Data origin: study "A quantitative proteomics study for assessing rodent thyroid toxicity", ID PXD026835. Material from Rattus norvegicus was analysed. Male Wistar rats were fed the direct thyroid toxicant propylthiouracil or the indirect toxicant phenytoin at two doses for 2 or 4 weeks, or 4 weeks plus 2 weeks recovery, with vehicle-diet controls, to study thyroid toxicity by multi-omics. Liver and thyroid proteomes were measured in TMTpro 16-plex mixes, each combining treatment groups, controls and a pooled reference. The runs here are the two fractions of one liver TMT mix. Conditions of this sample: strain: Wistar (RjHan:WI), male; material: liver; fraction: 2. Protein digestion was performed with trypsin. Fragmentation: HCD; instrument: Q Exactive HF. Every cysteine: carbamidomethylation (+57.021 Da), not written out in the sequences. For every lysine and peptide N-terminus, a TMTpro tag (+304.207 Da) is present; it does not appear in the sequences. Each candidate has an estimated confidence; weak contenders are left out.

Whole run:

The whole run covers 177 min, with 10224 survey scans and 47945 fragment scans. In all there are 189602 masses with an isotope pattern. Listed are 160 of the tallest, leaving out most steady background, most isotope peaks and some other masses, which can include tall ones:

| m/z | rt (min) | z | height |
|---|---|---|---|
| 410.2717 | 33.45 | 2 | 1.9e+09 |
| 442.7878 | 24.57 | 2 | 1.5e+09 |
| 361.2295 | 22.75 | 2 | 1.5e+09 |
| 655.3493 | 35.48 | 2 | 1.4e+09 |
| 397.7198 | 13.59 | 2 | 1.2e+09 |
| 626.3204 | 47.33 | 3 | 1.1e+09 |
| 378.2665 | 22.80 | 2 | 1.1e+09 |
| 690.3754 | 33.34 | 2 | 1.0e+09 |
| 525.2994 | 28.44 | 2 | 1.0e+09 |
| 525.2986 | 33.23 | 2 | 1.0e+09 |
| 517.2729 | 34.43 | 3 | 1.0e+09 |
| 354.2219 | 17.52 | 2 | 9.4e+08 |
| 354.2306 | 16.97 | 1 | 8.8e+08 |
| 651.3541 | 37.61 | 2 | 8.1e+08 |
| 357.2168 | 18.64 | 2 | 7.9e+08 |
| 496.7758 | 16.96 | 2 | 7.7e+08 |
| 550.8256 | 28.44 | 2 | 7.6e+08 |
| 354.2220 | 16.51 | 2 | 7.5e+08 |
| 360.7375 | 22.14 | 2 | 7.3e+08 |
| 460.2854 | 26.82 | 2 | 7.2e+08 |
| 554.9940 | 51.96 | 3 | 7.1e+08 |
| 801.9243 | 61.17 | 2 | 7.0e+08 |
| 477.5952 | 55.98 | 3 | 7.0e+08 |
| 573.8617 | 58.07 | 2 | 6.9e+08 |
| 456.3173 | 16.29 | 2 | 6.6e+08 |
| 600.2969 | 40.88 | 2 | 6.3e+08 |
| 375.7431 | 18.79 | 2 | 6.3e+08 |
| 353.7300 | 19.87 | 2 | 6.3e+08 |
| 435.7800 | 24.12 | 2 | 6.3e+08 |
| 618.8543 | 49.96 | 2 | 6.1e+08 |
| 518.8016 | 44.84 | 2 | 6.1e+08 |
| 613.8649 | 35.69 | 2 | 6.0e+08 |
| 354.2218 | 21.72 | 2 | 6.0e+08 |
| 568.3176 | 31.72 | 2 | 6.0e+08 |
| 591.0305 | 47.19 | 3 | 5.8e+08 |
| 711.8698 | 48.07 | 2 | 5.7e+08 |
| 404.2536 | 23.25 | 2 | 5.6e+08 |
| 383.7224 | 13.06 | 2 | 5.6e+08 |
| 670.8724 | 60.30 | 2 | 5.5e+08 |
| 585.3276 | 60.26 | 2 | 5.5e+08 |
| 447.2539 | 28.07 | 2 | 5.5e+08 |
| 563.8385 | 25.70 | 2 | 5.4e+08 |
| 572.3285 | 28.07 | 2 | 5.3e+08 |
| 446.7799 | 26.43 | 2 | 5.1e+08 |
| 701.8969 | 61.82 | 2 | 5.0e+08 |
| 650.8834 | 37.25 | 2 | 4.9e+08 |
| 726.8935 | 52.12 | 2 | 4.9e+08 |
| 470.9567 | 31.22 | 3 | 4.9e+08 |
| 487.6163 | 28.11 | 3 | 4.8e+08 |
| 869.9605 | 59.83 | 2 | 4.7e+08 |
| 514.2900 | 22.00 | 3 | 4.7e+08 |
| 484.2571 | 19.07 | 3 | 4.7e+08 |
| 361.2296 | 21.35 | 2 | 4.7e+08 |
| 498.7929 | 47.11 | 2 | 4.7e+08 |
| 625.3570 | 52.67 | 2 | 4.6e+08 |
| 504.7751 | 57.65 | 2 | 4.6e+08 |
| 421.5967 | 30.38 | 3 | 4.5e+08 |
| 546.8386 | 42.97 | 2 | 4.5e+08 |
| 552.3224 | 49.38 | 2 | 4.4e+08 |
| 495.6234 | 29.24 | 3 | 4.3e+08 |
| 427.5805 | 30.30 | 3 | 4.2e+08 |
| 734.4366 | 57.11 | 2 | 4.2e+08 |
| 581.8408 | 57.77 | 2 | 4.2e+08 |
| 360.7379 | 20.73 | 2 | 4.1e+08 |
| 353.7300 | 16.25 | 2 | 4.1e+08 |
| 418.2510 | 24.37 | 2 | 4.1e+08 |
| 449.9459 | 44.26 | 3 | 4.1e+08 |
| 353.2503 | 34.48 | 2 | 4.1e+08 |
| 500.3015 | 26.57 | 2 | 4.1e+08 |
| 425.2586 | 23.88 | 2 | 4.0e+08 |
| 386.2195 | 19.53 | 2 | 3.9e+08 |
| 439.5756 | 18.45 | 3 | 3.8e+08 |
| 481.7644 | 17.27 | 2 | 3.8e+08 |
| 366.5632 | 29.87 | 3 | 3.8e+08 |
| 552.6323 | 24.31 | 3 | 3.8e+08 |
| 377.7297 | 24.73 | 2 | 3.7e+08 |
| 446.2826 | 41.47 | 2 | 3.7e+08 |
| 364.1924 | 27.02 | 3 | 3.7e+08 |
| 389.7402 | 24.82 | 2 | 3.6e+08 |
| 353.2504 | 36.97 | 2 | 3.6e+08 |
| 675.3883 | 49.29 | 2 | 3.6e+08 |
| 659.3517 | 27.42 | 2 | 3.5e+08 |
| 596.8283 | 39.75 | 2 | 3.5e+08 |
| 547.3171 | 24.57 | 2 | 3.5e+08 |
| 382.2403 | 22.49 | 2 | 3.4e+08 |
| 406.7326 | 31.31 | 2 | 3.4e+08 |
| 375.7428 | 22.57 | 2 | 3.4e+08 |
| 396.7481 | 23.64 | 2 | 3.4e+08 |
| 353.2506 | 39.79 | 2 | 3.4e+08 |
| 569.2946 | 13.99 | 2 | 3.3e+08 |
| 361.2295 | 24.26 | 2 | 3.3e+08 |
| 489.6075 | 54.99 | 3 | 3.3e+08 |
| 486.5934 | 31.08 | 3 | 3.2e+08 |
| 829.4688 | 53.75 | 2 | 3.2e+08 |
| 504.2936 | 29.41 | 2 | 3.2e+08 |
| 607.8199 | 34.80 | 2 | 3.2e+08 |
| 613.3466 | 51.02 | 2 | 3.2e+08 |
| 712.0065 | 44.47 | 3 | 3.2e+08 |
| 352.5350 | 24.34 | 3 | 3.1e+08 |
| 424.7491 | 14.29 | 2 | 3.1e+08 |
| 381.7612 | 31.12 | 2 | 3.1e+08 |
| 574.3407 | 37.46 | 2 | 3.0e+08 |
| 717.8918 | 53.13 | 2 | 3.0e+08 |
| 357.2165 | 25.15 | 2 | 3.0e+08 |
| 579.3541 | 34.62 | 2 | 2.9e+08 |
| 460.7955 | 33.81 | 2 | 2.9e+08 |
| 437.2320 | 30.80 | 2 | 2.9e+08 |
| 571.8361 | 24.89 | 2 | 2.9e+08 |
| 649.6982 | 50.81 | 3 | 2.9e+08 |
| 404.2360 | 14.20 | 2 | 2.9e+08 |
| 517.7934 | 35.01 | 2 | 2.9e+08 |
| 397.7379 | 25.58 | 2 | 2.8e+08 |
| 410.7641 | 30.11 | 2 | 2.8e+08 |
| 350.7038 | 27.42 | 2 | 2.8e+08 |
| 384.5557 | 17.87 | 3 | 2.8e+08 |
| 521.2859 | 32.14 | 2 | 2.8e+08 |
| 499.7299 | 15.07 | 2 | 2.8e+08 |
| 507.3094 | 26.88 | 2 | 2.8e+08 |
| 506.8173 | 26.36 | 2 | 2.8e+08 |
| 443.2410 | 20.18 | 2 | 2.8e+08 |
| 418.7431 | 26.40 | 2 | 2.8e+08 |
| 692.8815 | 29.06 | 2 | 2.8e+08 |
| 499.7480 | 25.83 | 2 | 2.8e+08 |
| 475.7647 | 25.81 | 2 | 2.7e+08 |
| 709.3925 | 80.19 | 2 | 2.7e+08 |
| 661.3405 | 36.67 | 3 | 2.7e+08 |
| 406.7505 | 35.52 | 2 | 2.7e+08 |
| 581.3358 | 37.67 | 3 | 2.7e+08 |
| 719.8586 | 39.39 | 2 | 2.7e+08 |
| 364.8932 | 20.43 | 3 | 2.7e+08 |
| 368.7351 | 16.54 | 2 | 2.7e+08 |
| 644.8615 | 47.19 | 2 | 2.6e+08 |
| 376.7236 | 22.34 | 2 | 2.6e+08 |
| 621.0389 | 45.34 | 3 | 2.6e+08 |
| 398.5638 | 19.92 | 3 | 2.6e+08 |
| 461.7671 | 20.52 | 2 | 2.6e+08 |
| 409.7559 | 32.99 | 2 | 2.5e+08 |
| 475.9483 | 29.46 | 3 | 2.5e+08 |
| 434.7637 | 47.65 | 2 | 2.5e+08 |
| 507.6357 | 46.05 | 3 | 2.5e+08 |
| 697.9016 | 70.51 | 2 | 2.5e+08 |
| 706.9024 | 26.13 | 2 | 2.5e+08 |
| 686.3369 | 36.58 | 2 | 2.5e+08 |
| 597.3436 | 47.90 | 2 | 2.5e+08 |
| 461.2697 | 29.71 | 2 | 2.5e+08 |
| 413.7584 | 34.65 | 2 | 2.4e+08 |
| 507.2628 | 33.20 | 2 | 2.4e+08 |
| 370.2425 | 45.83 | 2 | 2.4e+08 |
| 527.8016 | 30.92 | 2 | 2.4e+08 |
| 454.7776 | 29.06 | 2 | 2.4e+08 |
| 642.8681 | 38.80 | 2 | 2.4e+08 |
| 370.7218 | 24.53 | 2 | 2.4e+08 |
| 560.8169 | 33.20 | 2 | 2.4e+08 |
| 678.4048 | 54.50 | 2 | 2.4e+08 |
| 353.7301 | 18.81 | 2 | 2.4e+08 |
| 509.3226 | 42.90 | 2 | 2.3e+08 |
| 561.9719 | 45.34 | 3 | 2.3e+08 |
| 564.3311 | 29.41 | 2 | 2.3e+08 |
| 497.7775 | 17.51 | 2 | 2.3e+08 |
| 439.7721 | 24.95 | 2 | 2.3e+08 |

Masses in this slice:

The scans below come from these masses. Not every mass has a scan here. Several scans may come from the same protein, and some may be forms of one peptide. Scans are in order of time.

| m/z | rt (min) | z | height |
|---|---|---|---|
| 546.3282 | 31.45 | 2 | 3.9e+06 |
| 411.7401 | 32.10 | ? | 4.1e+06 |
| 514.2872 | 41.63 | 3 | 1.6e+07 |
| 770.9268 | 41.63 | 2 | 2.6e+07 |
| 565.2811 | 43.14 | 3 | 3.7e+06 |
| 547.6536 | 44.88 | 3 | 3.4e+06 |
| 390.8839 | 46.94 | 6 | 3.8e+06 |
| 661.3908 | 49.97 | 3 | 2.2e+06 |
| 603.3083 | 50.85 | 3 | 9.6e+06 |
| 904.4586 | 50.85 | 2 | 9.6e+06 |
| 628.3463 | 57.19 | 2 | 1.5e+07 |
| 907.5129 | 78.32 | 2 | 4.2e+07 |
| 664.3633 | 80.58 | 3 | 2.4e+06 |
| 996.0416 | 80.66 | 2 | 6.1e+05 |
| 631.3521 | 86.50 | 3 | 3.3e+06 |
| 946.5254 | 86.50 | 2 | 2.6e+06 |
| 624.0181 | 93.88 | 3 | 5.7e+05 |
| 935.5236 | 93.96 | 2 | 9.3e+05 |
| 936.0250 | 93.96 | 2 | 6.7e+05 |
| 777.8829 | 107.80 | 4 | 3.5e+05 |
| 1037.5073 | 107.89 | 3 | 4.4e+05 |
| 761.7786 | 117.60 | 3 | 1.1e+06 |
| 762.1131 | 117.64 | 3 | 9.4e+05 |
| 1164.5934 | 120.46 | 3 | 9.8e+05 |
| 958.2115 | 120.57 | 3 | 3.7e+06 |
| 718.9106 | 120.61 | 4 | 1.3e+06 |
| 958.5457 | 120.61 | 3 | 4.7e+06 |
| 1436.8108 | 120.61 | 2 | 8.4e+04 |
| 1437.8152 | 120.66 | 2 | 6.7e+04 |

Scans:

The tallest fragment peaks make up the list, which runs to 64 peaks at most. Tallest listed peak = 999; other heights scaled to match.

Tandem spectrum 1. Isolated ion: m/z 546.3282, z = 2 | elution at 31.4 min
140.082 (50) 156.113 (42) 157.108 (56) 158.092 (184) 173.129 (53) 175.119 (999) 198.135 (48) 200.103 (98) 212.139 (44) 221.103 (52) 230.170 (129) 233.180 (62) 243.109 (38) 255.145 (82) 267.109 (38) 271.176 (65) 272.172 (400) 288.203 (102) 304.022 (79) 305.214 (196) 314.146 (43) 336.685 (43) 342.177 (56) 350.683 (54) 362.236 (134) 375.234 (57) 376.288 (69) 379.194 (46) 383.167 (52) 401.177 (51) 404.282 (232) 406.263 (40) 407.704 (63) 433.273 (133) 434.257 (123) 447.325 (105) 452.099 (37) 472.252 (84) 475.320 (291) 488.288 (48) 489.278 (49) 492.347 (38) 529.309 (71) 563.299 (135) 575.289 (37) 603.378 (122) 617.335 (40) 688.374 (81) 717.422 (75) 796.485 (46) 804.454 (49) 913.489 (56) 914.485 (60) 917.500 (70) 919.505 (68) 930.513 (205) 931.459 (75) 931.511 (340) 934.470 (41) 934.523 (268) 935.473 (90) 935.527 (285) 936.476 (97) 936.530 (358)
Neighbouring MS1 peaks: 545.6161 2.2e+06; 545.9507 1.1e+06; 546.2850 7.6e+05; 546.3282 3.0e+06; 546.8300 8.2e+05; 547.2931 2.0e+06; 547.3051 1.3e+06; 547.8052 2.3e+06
Fragment matches: 175.119 = y1; 288.203 = y2; 375.234 = y3; 489.278 = y4; 617.335 = y5; 688.374 = y6; 404.282 = b1; 475.320 = b2; 603.378 = b3; 717.422 = b4; 804.454 = b5; 157.108 = y1-H2O; 158.092 = y1-NH3; 271.176 = y2-NH3; 472.252 = y4-NH3; 376.288 = a1; 447.325 = a2; 314.146 = internal AQN; 401.177 = internal AQNS; 305.214 = whole tag
Best hit: VAQNSIR
Estimated probability: 99%

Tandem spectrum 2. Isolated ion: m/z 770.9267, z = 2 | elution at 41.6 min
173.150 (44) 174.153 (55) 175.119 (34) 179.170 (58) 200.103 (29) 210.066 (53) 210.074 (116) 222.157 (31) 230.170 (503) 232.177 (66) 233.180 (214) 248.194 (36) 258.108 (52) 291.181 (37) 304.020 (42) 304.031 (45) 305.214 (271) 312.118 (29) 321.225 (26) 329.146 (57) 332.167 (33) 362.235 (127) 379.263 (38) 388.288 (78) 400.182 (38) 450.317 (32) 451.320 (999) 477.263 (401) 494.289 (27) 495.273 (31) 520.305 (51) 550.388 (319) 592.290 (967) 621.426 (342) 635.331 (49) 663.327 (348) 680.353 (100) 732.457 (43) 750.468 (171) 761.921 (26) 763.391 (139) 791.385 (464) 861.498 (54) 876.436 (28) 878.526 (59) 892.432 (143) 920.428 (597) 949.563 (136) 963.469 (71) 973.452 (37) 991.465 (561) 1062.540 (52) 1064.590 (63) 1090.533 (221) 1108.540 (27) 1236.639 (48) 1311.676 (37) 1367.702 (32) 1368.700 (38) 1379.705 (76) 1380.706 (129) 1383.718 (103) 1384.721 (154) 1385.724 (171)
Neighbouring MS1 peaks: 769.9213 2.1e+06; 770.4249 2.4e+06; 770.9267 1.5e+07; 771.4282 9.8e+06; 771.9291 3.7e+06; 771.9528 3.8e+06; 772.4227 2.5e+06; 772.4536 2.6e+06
Fragment matches: 451.320 = y1; 550.388 = y2; 621.426 = y3; 750.468 = y4; 878.526 = y5; 949.563 = y6; 1064.590 = y7; 362.235 = b1; 477.263 = b2; 592.290 = b3; 663.327 = b4; 791.385 = b5; 920.428 = b6; 991.465 = b7; 1090.533 = b8; 732.457 = y4-H2O; 861.498 = y5-NH3; 973.452 = b7-H2O; 635.331 = a4; 763.391 = a5; 892.432 = a6; 963.469 = a7; 1062.540 = a8; 761.921 = precursor-H2O(2+); 200.103 = internal AQ; 258.108 = internal QE; 329.146 = internal AQE; 400.182 = internal AQEA; 305.214 = whole tag
Best hit: GDDAQEAVK
Estimated probability: 99%

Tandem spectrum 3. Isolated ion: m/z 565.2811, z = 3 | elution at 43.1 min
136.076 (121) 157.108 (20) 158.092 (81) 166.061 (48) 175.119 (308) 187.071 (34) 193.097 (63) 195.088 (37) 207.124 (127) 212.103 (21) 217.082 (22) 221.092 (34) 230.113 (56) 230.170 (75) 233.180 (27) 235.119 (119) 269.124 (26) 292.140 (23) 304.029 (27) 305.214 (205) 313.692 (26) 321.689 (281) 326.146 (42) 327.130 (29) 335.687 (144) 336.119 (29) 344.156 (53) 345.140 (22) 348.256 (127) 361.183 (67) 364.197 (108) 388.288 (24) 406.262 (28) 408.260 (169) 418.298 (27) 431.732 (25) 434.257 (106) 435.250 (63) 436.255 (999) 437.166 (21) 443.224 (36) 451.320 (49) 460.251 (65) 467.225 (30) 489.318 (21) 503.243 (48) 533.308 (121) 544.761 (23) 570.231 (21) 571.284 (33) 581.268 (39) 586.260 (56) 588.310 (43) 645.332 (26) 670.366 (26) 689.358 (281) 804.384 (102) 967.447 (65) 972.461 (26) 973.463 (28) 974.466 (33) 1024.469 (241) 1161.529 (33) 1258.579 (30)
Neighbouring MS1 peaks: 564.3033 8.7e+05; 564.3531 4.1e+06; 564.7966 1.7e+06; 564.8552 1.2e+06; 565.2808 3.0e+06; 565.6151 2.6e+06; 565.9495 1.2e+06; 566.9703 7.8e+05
Fragment matches: 175.119 = y1; 361.183 = y3; 460.251 = y4; 588.310 = y5; 689.358 = y6; 804.384 = y7; 967.447 = y8; 1024.469 = y9; 1161.529 = y10; 581.268 = y10(2+); 1258.579 = y11; 436.255 = b1; 533.308 = b2; 670.366 = b3; 335.687 = b3(2+); 364.197 = b4(2+); 503.243 = b6(2+); 157.108 = y1-H2O; 158.092 = y1-NH3; 344.156 = y3-NH3; 443.224 = y4-NH3; 571.284 = y5-NH3; 544.761 = b7-H2O(2+); 408.260 = a1; 187.071 = internal GE; 193.097 = internal GY-CO; 195.088 = internal HG; 207.124 = internal PH-CO; 212.103 = internal TQ-H2O; 217.082 = internal DT; 221.092 = internal GY; 230.113 = internal TQ; 235.119 = internal PH; 292.140 = internal PHG; 327.130 = internal DTQ-H2O; 336.119 = internal GYD; 345.140 = internal DTQ; 437.166 = internal GYDT; 570.231 = internal PHGYD; 136.076 = imm Y; 305.214 = whole tag
Best hit: MPHGYDTQVGER
Estimated probability: 99%

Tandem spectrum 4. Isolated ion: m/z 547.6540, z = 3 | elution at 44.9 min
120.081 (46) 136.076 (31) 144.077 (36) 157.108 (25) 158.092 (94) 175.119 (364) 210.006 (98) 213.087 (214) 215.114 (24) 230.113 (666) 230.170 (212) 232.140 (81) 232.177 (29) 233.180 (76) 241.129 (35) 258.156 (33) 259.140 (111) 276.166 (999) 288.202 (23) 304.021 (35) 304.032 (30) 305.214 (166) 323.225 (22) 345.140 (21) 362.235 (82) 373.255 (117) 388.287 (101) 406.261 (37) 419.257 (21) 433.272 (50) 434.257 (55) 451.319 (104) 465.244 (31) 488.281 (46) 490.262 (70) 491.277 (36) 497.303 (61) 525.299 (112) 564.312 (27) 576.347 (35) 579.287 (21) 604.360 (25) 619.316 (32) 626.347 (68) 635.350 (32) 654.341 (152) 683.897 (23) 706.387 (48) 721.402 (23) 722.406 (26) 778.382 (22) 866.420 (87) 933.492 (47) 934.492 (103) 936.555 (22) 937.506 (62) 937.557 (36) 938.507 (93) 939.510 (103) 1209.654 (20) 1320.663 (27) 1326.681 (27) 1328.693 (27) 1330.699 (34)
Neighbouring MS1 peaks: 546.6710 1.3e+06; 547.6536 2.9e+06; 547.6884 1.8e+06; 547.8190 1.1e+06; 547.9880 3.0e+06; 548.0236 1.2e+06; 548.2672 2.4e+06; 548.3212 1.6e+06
Fragment matches: 175.119 = y1; 276.166 = y2; 490.262 = y4; 434.257 = b1; 491.277 = b2; 604.360 = b3; 576.347 = b5(2+); 157.108 = y1-H2O; 158.092 = y1-NH3; 258.156 = y2-H2O; 259.140 = y2-NH3; 406.261 = a1; 305.214 = whole tag
Best hit: EGLKDVDTR
Estimated probability: 99%

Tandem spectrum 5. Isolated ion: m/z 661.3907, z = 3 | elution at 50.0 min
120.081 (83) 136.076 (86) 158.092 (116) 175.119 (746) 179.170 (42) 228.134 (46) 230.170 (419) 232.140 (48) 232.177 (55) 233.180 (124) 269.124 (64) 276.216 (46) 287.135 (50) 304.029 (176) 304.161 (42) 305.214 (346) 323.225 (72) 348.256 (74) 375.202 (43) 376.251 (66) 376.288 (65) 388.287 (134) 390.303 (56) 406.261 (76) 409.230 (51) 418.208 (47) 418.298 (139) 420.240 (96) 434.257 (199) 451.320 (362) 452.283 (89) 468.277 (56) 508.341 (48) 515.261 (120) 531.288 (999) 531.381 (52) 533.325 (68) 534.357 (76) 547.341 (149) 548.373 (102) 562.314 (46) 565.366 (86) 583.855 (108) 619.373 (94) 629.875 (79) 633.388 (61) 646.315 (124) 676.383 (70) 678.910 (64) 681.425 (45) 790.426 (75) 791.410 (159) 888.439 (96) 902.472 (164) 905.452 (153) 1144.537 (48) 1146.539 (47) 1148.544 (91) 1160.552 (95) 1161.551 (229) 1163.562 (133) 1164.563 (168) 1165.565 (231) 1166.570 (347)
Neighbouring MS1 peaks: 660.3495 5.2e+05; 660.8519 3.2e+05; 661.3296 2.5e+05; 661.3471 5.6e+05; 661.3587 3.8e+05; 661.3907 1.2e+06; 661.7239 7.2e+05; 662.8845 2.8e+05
Fragment matches: none made
Best hit: no peptide assigned
A peptide near this m/z would explain some peaks: ELEDGGLER, charge 2, m/z 661.35; its peaks: 175.119 = y1; 304.161 = y2; 531.288 = y5; 547.341 = b2; 646.315 = y6; 676.383 = b3; 791.410 = b4; 888.439 = y8; 905.452 = b6

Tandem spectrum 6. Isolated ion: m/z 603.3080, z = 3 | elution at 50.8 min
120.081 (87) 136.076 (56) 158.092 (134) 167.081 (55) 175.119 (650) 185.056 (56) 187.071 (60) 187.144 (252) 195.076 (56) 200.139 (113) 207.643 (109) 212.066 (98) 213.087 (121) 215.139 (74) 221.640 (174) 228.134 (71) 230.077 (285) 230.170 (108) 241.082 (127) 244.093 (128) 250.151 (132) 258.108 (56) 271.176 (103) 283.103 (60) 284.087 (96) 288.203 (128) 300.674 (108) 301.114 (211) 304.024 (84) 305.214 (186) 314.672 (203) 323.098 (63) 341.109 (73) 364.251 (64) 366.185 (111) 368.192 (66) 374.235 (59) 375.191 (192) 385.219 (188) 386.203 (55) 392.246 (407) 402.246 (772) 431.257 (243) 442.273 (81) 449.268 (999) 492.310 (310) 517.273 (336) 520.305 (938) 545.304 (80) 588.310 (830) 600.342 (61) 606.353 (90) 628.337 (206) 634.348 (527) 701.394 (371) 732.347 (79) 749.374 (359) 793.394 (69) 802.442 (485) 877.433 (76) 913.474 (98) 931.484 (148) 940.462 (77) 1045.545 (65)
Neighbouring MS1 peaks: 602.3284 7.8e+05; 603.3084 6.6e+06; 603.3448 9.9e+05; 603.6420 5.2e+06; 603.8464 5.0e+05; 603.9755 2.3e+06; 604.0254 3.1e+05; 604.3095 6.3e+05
Fragment matches: 175.119 = y1; 288.203 = y2; 402.246 = y3; 517.273 = y4; 588.310 = y5; 701.394 = y6; 802.442 = y7; 931.484 = y8; 392.246 = b1; 449.268 = b2; 520.305 = b3; 634.348 = b4; 749.374 = b5; 877.433 = b6; 158.092 = y1-NH3; 271.176 = y2-NH3; 385.219 = y3-NH3; 913.474 = y8-H2O; 431.257 = b2-H2O; 732.347 = b5-NH3; 364.251 = a1; 492.310 = a3; 606.353 = a4; 187.071 = internal AD; 187.144 = internal TL-CO; 200.139 = internal NI-CO; 215.139 = internal TL; 228.134 = internal NI; 230.077 = internal ND; 244.093 = internal DQ; 258.108 = internal QE; 301.114 = internal AND; 305.214 = whole tag
Best hit: SGANDQETLADNIR
Estimated probability: 99%

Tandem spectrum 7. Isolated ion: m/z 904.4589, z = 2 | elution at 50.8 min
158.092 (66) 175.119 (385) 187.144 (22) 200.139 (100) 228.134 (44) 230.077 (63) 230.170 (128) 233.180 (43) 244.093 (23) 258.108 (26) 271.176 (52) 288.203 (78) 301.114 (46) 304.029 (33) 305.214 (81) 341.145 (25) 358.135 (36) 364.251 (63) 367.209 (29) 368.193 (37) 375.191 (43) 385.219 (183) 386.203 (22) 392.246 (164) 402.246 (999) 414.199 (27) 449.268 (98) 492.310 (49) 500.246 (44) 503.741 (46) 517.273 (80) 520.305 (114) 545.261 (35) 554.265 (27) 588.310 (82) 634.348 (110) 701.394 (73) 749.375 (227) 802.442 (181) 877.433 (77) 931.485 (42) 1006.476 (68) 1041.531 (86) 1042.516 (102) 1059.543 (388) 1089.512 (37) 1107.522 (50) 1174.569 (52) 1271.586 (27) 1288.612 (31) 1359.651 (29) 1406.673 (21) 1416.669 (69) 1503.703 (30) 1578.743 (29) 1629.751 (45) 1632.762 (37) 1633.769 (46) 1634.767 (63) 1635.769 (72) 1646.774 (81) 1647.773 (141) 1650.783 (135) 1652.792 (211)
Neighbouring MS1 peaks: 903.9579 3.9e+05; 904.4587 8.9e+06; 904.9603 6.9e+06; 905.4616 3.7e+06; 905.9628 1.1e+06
Same neutral mass as scan 6, in a different charge state and at about the same time. Recurring here: scan 6's y1, y2, y3, y4, y5, y6, y7 and y8.
Fragment matches: 175.119 = y1; 288.203 = y2; 402.246 = y3; 517.273 = y4; 588.310 = y5; 701.394 = y6; 802.442 = y7; 931.485 = y8; 1059.543 = y9; 1174.569 = y10; 1288.612 = y11; 1359.651 = y12; 1416.669 = y13; 392.246 = b1; 449.268 = b2; 520.305 = b3; 634.348 = b4; 749.375 = b5; 877.433 = b6; 1006.476 = b7; 1107.522 = b8; 1406.673 = b11; 158.092 = y1-NH3; 271.176 = y2-NH3; 385.219 = y3-NH3; 500.246 = y4-NH3; 1041.531 = y9-H2O; 1042.516 = y9-NH3; 1271.586 = y11-NH3; 1089.512 = b8-H2O; 364.251 = a1; 492.310 = a3; 200.139 = internal NI-CO; 228.134 = internal NI; 230.077 = internal ND; 244.093 = internal DQ; 258.108 = internal QE; 301.114 = internal AND; 358.135 = internal NDQ; 414.199 = internal LADN; 305.214 = whole tag
Best hit: SGANDQETLADNIR
Estimated probability: 99%

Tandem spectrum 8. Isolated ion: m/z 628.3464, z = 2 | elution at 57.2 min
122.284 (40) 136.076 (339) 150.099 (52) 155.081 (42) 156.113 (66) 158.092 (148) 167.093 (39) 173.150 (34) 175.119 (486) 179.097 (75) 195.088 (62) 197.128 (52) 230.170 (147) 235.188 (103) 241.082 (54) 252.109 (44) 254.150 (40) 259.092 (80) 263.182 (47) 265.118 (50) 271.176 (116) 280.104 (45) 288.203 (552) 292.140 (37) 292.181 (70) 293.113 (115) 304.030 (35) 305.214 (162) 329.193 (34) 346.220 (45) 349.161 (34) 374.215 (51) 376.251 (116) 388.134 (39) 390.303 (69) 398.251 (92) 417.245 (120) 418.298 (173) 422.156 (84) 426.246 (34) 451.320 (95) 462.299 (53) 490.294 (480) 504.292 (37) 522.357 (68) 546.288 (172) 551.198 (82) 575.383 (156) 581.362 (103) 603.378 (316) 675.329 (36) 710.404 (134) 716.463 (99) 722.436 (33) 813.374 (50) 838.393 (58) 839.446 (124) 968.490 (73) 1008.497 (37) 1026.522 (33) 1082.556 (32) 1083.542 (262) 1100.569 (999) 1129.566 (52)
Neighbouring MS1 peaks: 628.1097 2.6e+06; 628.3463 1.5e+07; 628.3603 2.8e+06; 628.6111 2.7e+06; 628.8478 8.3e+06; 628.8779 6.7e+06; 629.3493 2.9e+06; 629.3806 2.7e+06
Fragment matches: 175.119 = y1; 288.203 = y2; 417.245 = y3; 546.288 = y4; 675.329 = y5; 838.393 = y6; 418.298 = b1; 581.362 = b2; 710.404 = b3; 839.446 = b4; 968.490 = b5; 158.092 = y1-NH3; 271.176 = y2-NH3; 390.303 = a1; 388.134 = internal EEE; 422.156 = internal YEE; 551.198 = internal YEEE; 136.076 = imm Y; 305.214 = whole tag
Best hit: LYEEEIR
Estimated probability: 99%

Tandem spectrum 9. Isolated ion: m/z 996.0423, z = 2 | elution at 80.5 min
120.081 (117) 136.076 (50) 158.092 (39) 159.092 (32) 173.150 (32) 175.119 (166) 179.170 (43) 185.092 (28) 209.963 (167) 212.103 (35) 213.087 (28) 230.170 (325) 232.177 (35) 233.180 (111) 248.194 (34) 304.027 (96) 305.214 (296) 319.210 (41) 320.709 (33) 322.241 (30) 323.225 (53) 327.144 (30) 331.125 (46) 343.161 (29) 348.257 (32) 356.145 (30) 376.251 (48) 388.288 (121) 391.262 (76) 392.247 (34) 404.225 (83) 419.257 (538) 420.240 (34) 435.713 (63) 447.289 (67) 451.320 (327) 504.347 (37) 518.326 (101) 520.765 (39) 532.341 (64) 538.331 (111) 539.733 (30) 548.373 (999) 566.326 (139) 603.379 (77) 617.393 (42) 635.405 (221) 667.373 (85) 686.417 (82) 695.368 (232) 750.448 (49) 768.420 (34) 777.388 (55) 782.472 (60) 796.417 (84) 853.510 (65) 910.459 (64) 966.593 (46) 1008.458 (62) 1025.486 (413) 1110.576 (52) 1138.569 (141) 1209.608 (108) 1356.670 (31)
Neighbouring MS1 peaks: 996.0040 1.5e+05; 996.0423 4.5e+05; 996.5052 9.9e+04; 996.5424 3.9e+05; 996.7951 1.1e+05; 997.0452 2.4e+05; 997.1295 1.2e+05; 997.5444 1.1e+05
Fragment matches: 451.320 = y1; 548.373 = y2; 635.405 = y3; 782.472 = y4; 853.510 = y5; 966.593 = y6; 419.257 = b1; 566.326 = b2; 695.368 = b3; 796.417 = b4; 910.459 = b5; 1025.486 = b6; 1138.569 = b7; 1209.608 = b8; 1356.670 = b9; 617.393 = y3-H2O; 1008.458 = b6-NH3; 391.262 = a1; 538.331 = a2; 667.373 = a3; 768.420 = a4; 1110.576 = a7; 185.092 = internal SP; 331.125 = internal TND; 343.161 = internal NDL; 120.081 = imm F; 305.214 = whole tag
Best hit: NFETNDLAFSPK
Estimated probability: 99%

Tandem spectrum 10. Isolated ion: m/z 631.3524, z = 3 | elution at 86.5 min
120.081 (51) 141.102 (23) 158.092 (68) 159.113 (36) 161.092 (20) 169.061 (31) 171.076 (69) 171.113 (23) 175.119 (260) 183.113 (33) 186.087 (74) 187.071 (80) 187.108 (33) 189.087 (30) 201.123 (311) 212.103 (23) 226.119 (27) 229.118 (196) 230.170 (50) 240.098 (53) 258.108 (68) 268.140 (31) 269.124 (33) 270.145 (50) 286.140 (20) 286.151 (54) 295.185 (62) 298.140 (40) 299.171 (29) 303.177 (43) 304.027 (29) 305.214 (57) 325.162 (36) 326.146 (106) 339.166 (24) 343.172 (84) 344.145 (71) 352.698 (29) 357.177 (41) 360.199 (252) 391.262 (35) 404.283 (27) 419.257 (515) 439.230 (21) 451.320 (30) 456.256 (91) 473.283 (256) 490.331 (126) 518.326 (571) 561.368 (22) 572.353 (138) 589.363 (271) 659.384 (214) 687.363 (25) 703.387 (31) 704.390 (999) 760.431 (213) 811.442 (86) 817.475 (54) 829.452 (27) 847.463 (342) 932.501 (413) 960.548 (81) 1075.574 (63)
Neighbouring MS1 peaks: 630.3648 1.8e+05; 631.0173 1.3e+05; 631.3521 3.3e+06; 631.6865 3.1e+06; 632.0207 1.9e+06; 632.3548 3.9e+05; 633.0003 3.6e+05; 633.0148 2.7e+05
Fragment matches: 175.119 = y1; 303.177 = y2; 360.199 = y3; 473.283 = y4; 572.353 = y5; 659.384 = y6; 760.431 = y7; 847.463 = y8; 960.548 = y9; 1075.574 = y10; 419.257 = b1; 518.326 = b2; 589.363 = b3; 704.390 = b4; 817.475 = b5; 932.501 = b6; 158.092 = y1-NH3; 286.151 = y2-NH3; 343.172 = y3-NH3; 456.256 = y4-NH3; 829.452 = y8-H2O; 687.363 = b4-NH3; 391.262 = a1; 490.331 = a2; 561.368 = a3; 159.113 = internal SV-CO; 161.092 = internal ST-CO; 171.076 = internal ST-H2O; 171.113 = internal VA; 183.113 = internal LS-H2O; 186.087 = internal GQ; 187.071 = internal AD; 187.108 = internal SV; 189.087 = internal ST; 201.123 = internal LS; 229.118 = internal DI; 286.140 = internal VAD; 299.171 = internal LGQ; 344.145 = internal DID; 305.214 = whole tag
Best hit: NVADIDLSTSVLGQR
Estimated probability: 99%

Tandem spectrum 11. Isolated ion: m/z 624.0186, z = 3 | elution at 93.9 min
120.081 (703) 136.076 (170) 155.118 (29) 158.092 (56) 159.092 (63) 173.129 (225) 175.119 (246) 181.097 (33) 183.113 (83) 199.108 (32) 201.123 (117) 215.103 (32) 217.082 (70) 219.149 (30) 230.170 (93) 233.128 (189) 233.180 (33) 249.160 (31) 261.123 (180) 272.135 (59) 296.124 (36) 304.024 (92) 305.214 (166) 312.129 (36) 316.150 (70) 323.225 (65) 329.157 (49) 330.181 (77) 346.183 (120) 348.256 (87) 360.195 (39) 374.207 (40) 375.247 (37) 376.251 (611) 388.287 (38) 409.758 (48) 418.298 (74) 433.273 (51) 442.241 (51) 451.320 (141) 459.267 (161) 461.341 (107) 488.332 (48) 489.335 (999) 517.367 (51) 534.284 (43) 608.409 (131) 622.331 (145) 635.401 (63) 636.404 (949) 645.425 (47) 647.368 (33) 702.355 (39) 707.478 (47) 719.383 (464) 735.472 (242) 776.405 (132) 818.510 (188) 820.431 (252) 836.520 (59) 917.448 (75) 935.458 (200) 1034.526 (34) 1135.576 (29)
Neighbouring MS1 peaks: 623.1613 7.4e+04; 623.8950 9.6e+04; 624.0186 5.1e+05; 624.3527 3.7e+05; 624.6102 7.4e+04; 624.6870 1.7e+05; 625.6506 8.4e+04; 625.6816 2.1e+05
Fragment matches: 175.119 = y1; 346.183 = y3; 459.267 = y4; 622.331 = y5; 719.383 = y6; 360.195 = y6(2+); 820.431 = y7; 935.458 = y8; 1034.526 = y9; 1135.576 = y10; 376.251 = b1; 489.335 = b2; 636.404 = b3; 735.472 = b4; 836.520 = b5; 158.092 = y1-NH3; 272.135 = y2-NH3; 329.157 = y3-NH3; 442.241 = y4-NH3; 702.355 = y6-NH3; 917.448 = y8-H2O; 818.510 = b5-H2O; 348.256 = a1; 461.341 = a2; 608.409 = a3; 707.478 = a4; 173.129 = internal VT-CO; 181.097 = internal TP-H2O; 183.113 = internal VT-H2O; 199.108 = internal TP; 201.123 = internal VT; 215.103 = internal VD; 217.082 = internal DT; 233.128 = internal PY-CO; 261.123 = internal PY; 316.150 = internal TVD; 374.207 = internal PYL; 120.081 = imm F; 136.076 = imm Y; 305.214 = whole tag
Best hit: AIFVTVDTPYLGNR
Estimated probability: 99%

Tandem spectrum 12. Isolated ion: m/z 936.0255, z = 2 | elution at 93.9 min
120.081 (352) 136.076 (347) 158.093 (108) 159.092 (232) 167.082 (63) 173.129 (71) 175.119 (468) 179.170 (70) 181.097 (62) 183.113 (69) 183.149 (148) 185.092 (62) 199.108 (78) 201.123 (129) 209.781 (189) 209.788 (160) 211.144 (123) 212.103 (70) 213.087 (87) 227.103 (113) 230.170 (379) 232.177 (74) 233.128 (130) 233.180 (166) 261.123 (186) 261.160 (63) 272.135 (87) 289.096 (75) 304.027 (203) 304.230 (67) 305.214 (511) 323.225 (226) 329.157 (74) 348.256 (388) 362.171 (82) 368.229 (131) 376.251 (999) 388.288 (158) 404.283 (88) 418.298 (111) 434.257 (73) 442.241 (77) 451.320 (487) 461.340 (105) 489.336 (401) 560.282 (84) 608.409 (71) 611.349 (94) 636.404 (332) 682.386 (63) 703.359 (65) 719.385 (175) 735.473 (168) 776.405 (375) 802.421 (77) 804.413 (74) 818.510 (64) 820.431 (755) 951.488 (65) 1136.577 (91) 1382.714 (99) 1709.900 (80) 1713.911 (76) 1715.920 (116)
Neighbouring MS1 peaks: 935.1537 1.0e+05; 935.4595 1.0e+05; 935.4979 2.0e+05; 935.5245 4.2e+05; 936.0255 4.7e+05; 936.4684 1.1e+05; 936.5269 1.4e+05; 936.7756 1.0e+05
Fragment matches: 175.119 = y1; 719.385 = y6; 820.431 = y7; 376.251 = b1; 489.336 = b2; 636.404 = b3; 735.473 = b4; 158.093 = y1-NH3; 272.135 = y2-NH3; 329.157 = y3-NH3; 442.241 = y4-NH3; 802.421 = y7-H2O; 818.510 = b5-H2O; 348.256 = a1; 461.340 = a2; 608.409 = a3; 173.129 = internal VT-CO; 181.097 = internal TP-H2O; 183.113 = internal VT-H2O; 199.108 = internal TP; 201.123 = internal VT; 233.128 = internal PY-CO; 261.123 = internal PY; 261.160 = internal IF; 362.171 = internal TPY; 120.081 = imm F; 136.076 = imm Y; 305.214 = whole tag
Best hit: AIFVTVDTPYLGNR at M+1
Estimated probability: 99%

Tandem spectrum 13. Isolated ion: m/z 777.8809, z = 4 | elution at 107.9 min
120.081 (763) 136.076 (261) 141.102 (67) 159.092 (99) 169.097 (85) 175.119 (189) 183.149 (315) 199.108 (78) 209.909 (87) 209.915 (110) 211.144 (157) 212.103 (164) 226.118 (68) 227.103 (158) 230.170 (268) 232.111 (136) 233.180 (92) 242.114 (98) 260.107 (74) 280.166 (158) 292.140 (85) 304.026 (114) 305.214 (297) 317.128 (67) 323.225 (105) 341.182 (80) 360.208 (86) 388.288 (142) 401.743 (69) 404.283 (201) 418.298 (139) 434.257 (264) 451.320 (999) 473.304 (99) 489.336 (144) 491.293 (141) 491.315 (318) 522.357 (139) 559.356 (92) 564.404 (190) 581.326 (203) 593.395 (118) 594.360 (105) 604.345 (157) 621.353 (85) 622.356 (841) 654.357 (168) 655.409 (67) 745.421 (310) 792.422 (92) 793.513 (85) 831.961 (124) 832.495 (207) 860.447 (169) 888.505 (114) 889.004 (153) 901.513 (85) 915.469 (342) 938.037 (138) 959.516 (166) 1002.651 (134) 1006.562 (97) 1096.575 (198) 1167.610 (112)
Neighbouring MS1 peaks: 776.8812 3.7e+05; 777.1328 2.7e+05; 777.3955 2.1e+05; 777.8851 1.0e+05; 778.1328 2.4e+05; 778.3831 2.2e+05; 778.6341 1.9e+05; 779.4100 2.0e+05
Fragment matches: 175.119 = y1; 559.356 = y5; 745.421 = y7; 860.447 = y8; 959.516 = y9; 1096.575 = y10; 1167.610 = y11; 404.283 = b1; 491.315 = b2; 622.356 = b3; 832.495 = b5; 473.304 = b2-H2O; 604.345 = b3-H2O; 594.360 = a3; 317.128 = internal CVG; 305.214 = whole tag
Best hit: VSMPICVGATAMQCMAHVDGELATVR
Estimated probability: 90%

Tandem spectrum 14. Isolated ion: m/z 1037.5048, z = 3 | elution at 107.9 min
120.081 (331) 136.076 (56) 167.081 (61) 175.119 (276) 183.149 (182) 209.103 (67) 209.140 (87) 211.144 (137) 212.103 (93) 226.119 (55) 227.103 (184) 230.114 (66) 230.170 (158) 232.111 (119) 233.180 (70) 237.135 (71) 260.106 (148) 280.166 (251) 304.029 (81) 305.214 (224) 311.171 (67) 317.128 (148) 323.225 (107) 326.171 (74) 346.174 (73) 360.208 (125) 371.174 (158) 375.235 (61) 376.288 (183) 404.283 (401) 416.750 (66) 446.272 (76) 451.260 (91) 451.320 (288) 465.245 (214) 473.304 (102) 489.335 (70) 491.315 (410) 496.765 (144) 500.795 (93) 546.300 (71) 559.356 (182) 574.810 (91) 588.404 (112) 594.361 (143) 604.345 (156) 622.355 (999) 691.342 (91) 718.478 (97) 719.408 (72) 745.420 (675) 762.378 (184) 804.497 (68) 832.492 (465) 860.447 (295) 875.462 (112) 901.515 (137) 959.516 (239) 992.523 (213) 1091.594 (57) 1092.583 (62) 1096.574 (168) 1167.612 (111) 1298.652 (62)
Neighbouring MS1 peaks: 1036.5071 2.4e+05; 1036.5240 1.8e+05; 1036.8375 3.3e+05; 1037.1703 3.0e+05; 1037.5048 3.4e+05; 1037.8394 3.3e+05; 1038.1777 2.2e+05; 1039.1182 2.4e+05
Fragment matches: 175.119 = y1; 375.235 = y3; 446.272 = y4; 559.356 = y5; 745.420 = y7; 860.447 = y8; 959.516 = y9; 1096.574 = y10; 1167.612 = y11; 1298.652 = y12; 404.283 = b1; 491.315 = b2; 622.355 = b3; 719.408 = b4; 832.492 = b5; 992.523 = b6; 1091.594 = b7; 473.304 = b2-H2O; 604.345 = b3-H2O; 376.288 = a1; 594.361 = a3; 804.497 = a5; 183.149 = internal PI-CO; 209.103 = internal AH; 209.140 = internal HV-CO; 211.144 = internal PI; 212.103 = internal GAT-H2O; 230.114 = internal GAT; 232.111 = internal CV-CO; 237.135 = internal HV; 260.106 = internal CV; 317.128 = internal CVG; 371.174 = internal PIC; 305.214 = whole tag
Best hit: VSMPICVGATAMQ[Deamidated]CMAHVDGELATVR at M+1
Estimated probability: 75%
Other possibilities: VSMPICVGATAMQCMAHVDGELATVR at M+2, probability 15%

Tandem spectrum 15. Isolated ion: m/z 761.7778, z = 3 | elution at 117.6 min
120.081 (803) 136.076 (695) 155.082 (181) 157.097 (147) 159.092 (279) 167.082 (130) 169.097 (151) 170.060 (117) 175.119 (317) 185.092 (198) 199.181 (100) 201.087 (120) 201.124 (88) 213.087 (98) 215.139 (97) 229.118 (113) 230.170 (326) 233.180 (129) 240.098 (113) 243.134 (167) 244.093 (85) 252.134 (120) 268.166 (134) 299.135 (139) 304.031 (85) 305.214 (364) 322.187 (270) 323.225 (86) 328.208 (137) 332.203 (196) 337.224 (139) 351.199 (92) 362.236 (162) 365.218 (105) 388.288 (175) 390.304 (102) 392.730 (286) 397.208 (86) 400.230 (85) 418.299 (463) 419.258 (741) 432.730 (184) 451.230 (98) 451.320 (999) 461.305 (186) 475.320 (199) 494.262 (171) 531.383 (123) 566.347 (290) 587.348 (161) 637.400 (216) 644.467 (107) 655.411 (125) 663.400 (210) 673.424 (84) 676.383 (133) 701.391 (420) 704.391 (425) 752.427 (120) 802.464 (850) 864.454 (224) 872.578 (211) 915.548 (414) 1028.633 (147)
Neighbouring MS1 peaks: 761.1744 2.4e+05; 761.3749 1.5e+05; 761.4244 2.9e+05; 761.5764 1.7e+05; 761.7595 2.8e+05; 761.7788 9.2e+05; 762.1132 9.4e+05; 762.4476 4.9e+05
Fragment matches: 175.119 = y1; 322.187 = y2; 451.230 = y3; 362.236 = b1; 461.305 = b2; 704.391 = b4; 120.081 = imm F; 305.214 = whole tag
Best hit: GVQDVLEILKEEFR
Estimated probability: 90%
Likely also present: IGPTELLIEMEDWK, charge 3, m/z 761.43; its peaks: 451.320 = y1; 475.320 = b2; 637.400 = y2; 673.424 = b4; 752.427 = y3; 802.464 = b5; 915.548 = b6; 1028.633 = b7

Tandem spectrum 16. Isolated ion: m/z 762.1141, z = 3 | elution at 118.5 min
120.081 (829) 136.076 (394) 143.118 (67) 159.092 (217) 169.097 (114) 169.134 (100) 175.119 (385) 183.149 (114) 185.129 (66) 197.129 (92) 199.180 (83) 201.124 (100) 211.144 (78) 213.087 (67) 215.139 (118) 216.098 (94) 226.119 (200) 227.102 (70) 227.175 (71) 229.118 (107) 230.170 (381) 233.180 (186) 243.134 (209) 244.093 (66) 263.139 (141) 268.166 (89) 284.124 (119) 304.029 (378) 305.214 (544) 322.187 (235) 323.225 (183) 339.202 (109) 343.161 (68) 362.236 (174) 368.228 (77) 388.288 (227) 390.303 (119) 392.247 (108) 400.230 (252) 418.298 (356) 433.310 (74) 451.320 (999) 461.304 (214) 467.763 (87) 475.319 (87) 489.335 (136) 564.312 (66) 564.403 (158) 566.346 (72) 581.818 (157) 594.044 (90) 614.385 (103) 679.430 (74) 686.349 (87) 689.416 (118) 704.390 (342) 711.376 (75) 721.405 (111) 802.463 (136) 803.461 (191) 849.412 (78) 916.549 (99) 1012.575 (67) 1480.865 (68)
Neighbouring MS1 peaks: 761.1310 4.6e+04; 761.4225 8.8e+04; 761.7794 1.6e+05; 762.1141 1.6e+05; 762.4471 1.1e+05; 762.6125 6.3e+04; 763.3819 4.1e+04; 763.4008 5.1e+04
Fragment matches: 175.119 = y1; 322.187 = y2; 226.119 = y3(2+); 1012.575 = y5; 1480.865 = y9; 362.236 = b1; 461.304 = b2; 704.390 = b4; 803.461 = b5; 916.549 = b6; 433.310 = a2; 343.161 = internal VQD; 120.081 = imm F; 305.214 = whole tag
Best hit: GVQDVLEILKEEFR at M+1
Estimated probability: 99%

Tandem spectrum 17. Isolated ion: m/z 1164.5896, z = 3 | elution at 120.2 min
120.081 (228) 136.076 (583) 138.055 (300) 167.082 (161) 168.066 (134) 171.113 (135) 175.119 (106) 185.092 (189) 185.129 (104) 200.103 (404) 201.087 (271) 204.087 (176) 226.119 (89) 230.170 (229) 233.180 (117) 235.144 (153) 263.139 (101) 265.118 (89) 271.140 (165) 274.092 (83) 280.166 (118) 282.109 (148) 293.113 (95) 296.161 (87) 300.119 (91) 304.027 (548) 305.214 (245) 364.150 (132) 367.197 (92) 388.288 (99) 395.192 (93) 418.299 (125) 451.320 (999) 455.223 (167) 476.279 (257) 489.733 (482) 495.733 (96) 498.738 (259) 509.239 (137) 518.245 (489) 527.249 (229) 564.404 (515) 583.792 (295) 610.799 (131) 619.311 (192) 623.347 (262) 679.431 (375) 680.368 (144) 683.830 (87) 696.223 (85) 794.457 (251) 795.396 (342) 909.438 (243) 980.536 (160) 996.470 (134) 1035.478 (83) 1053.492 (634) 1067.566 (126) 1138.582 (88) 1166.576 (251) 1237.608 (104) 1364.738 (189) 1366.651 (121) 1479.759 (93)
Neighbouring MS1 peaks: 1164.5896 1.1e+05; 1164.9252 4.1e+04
Fragment matches: 451.320 = y1; 564.404 = y2; 679.431 = y3; 794.457 = y4; 980.536 = y5; 1067.566 = y6; 1364.738 = y9; 1479.759 = y10; 476.279 = b2; 623.347 = b3; 680.368 = b4; 795.396 = b5; 909.438 = b6; 996.470 = b7; 1053.492 = b8; 1166.576 = b9; 1237.608 = b10; 1366.651 = b11; 1035.478 = b8-H2O; 1138.582 = a9; 167.082 = internal PS-H2O; 171.113 = internal GL; 185.092 = internal PS; 185.129 = internal LA; 200.103 = internal AQ; 201.087 = internal AE; 235.144 = internal YV-CO; 263.139 = internal YV; 265.118 = internal EY-CO; 271.140 = internal AQA; 282.109 = internal DPS-H2O; 293.113 = internal EY; 300.119 = internal DPS; 364.150 = internal AEY; 120.081 = imm F; 136.076 = imm Y; 305.214 = whole tag
Best hit: GNFGDNSGLAEYVAQAIDPSLSWDDIK at M+1
Estimated probability: 70%
Other possibilities: GNFGDNSGLAEYVAQ[Deamidated]AIDPSLSWDDIK, probability 30%

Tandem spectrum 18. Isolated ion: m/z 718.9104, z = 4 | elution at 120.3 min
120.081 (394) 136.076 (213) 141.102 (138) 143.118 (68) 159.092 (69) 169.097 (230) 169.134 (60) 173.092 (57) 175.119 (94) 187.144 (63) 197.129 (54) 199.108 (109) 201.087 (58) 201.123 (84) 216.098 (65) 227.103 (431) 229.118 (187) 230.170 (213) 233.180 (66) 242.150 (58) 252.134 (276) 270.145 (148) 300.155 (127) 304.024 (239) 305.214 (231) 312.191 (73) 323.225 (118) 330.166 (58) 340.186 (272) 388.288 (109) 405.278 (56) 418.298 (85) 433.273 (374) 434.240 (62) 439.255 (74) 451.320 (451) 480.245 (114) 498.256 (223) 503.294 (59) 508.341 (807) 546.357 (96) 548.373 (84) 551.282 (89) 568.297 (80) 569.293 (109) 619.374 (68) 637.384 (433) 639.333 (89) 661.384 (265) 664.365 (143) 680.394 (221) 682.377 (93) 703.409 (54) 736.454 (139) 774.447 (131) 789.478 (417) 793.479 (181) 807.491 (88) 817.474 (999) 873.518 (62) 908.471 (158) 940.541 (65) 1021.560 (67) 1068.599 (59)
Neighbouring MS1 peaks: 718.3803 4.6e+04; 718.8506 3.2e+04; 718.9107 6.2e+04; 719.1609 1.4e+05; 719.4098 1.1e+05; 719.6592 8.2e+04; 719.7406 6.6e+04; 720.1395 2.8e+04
Fragment matches: 451.320 = y1; 508.341 = y2; 637.384 = y3; 736.454 = y4; 807.491 = y5; 433.273 = b1; 546.357 = b2; 661.384 = b3; 817.474 = b5; 619.374 = y3-H2O; 789.478 = y5-H2O; 1068.599 = b8-H2O; 405.278 = a1; 252.134 = internal PAT-H2O; 270.145 = internal PAT; 300.155 = internal IDA; 330.166 = internal TID; 340.186 = internal LPE; 439.255 = internal PEIV; 498.256 = internal PATID; 568.297 = internal PEIVE; 569.293 = internal PATIDA; 639.333 = internal PEIVEA; 305.214 = whole tag
Best hit: QLDGVPATIDALPEIVEAVEGK
Estimated probability: 90%

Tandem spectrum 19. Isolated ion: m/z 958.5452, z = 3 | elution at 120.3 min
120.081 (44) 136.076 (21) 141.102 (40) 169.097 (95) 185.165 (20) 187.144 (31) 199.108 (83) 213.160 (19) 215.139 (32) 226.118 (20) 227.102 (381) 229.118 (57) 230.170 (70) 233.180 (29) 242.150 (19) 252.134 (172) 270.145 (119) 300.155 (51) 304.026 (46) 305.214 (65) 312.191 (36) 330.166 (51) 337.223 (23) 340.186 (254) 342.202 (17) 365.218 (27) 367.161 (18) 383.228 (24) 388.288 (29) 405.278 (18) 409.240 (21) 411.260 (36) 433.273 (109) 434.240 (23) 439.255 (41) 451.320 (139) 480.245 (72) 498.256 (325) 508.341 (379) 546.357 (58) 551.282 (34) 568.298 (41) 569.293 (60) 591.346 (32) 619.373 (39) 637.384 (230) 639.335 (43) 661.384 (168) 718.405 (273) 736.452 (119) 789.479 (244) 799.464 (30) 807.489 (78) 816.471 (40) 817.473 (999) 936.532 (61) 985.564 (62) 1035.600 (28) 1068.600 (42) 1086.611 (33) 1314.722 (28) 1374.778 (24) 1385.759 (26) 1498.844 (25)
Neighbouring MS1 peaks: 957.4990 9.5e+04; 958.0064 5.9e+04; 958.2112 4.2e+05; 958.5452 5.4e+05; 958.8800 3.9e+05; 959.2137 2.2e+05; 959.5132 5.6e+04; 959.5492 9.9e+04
Fragment matches: 451.320 = y1; 508.341 = y2; 637.384 = y3; 736.452 = y4; 807.489 = y5; 936.532 = y6; 1035.600 = y7; 1374.778 = y10; 433.273 = b1; 546.357 = b2; 661.384 = b3; 718.405 = b4; 817.473 = b5; 985.564 = b7; 1086.611 = b8; 1314.722 = b10; 1385.759 = b11; 1498.844 = b12; 619.373 = y3-H2O; 789.479 = y5-H2O; 799.464 = b5-H2O; 1068.600 = b8-H2O; 405.278 = a1; 141.102 = internal PA-CO; 169.097 = internal PA; 185.165 = internal IV-CO; 187.144 = internal TI-CO; 199.108 = internal PE-CO; 213.160 = internal IV; 215.139 = internal TI; 227.102 = internal PE; 229.118 = internal LD; 252.134 = internal PAT-H2O; 270.145 = internal PAT; 300.155 = internal IDA; 330.166 = internal TID; 340.186 = internal LPE; 342.202 = internal EIV; 383.228 = internal PATI; 439.255 = internal PEIV; 498.256 = internal PATID; 568.298 = internal PEIVE; 569.293 = internal PATIDA; 639.335 = internal PEIVEA; 305.214 = whole tag
Best hit: QLDGVPATIDALPEIVEAVEGK at M+1
Estimated probability: 99%

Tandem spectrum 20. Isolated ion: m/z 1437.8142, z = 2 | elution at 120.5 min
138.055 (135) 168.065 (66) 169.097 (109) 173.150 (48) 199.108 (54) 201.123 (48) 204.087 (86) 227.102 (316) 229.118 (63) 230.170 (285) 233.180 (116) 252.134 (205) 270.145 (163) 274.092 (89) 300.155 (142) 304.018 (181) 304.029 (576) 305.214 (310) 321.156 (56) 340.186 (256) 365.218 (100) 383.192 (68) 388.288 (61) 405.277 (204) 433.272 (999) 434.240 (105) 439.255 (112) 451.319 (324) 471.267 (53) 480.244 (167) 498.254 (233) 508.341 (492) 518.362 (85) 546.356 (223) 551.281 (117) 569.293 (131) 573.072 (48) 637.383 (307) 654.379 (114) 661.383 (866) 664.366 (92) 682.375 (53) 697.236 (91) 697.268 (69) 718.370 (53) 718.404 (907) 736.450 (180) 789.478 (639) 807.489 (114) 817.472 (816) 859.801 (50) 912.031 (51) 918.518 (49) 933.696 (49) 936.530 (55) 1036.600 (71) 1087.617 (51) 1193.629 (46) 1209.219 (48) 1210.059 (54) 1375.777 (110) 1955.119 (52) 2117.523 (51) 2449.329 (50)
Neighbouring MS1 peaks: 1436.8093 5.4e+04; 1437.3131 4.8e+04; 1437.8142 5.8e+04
Fragment matches: 451.319 = y1; 508.341 = y2; 637.383 = y3; 736.450 = y4; 807.489 = y5; 936.530 = y6; 433.272 = b1; 546.356 = b2; 661.383 = b3; 718.404 = b4; 817.472 = b5; 789.478 = y5-H2O; 918.518 = y6-H2O; 405.277 = a1; 518.362 = a2; 169.097 = internal PA; 199.108 = internal PE-CO; 201.123 = internal LD-CO; 227.102 = internal PE; 229.118 = internal LD; 252.134 = internal PAT-H2O; 270.145 = internal PAT; 300.155 = internal IDA; 340.186 = internal LPE; 439.255 = internal PEIV; 498.254 = internal PATID; 569.293 = internal PATIDA; 305.214 = whole tag
Best hit: QLDGVPATIDALPEIVEAVEGK at M+2
Estimated probability: 99%

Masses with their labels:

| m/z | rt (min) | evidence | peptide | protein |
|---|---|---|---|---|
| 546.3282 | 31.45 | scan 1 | VAQNSIR | Abcb7 |
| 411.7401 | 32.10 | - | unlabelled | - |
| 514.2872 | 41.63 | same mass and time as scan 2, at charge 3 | GDDAQEAVK | Hao1 |
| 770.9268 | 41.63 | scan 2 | GDDAQEAVK | Hao1 |
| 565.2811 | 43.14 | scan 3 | MPHGYDTQVGER | Abcb7 |
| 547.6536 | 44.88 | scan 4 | EGLKDVDTR | Abcb7 |
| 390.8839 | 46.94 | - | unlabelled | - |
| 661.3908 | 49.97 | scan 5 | unlabelled | - |
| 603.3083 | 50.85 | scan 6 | SGANDQETLADNIR | Hao1 |
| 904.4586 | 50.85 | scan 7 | SGANDQETLADNIR | Hao1 |
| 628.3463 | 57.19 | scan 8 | LYEEEIR | - |
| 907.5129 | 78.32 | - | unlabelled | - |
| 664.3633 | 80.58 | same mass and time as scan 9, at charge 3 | NFETNDLAFSPK | Hao1 |
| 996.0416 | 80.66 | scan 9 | NFETNDLAFSPK | Hao1 |
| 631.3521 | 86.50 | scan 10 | NVADIDLSTSVLGQR | Hao1 |
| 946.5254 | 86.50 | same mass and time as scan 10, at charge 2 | NVADIDLSTSVLGQR | Hao1 |
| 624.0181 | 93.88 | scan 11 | AIFVTVDTPYLGNR | Hao1 |
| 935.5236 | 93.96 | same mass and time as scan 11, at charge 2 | AIFVTVDTPYLGNR | Hao1 |
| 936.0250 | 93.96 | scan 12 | AIFVTVDTPYLGNR at M+1 | Hao1 |
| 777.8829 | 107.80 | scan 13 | VSMPICVGATAMQCMAHVDGELATVR | Hao1 |
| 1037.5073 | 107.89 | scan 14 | VSMPICVGATAMQ[Deamidated]CMAHVDGELATVR at M+1 (uncertain) | Hao1 |
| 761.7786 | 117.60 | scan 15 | GVQDVLEILKEEFR | Hao1 |
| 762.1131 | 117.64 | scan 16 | GVQDVLEILKEEFR at M+1 | Hao1 |
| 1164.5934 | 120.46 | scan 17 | GNFGDNSGLAEYVAQAIDPSLSWDDIK at M+1 (uncertain) | Hao1 |
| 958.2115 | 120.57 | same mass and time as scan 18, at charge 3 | QLDGVPATIDALPEIVEAVEGK | Hao1 |
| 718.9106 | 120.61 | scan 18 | QLDGVPATIDALPEIVEAVEGK | Hao1 |
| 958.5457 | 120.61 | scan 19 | QLDGVPATIDALPEIVEAVEGK at M+1 | Hao1 |
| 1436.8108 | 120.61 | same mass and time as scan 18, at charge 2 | QLDGVPATIDALPEIVEAVEGK | Hao1 |
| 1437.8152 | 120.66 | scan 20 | QLDGVPATIDALPEIVEAVEGK at M+2 | Hao1 |

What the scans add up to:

- Scans 1, 3 and 4: 3 peptides of Iron-sulfur clusters transporter ABCB7, mitochondrial (Abcb7, Q704E8). These scans cover residues 110-118, 217-223 and 594-605 of its 752 residues.
- Scans 2, 6, 7, 9, 10, 11, 12, 13, 14, 15, 16, 17, 18, 19 and 20: 9 peptides of 2-Hydroxyacid oxidase 1 (Hao1, B0BNF9). These scans cover residues 29-42, 56-96, 154-167, 185-223, 241-249, 264-285 and 328-341 of its 370 residues.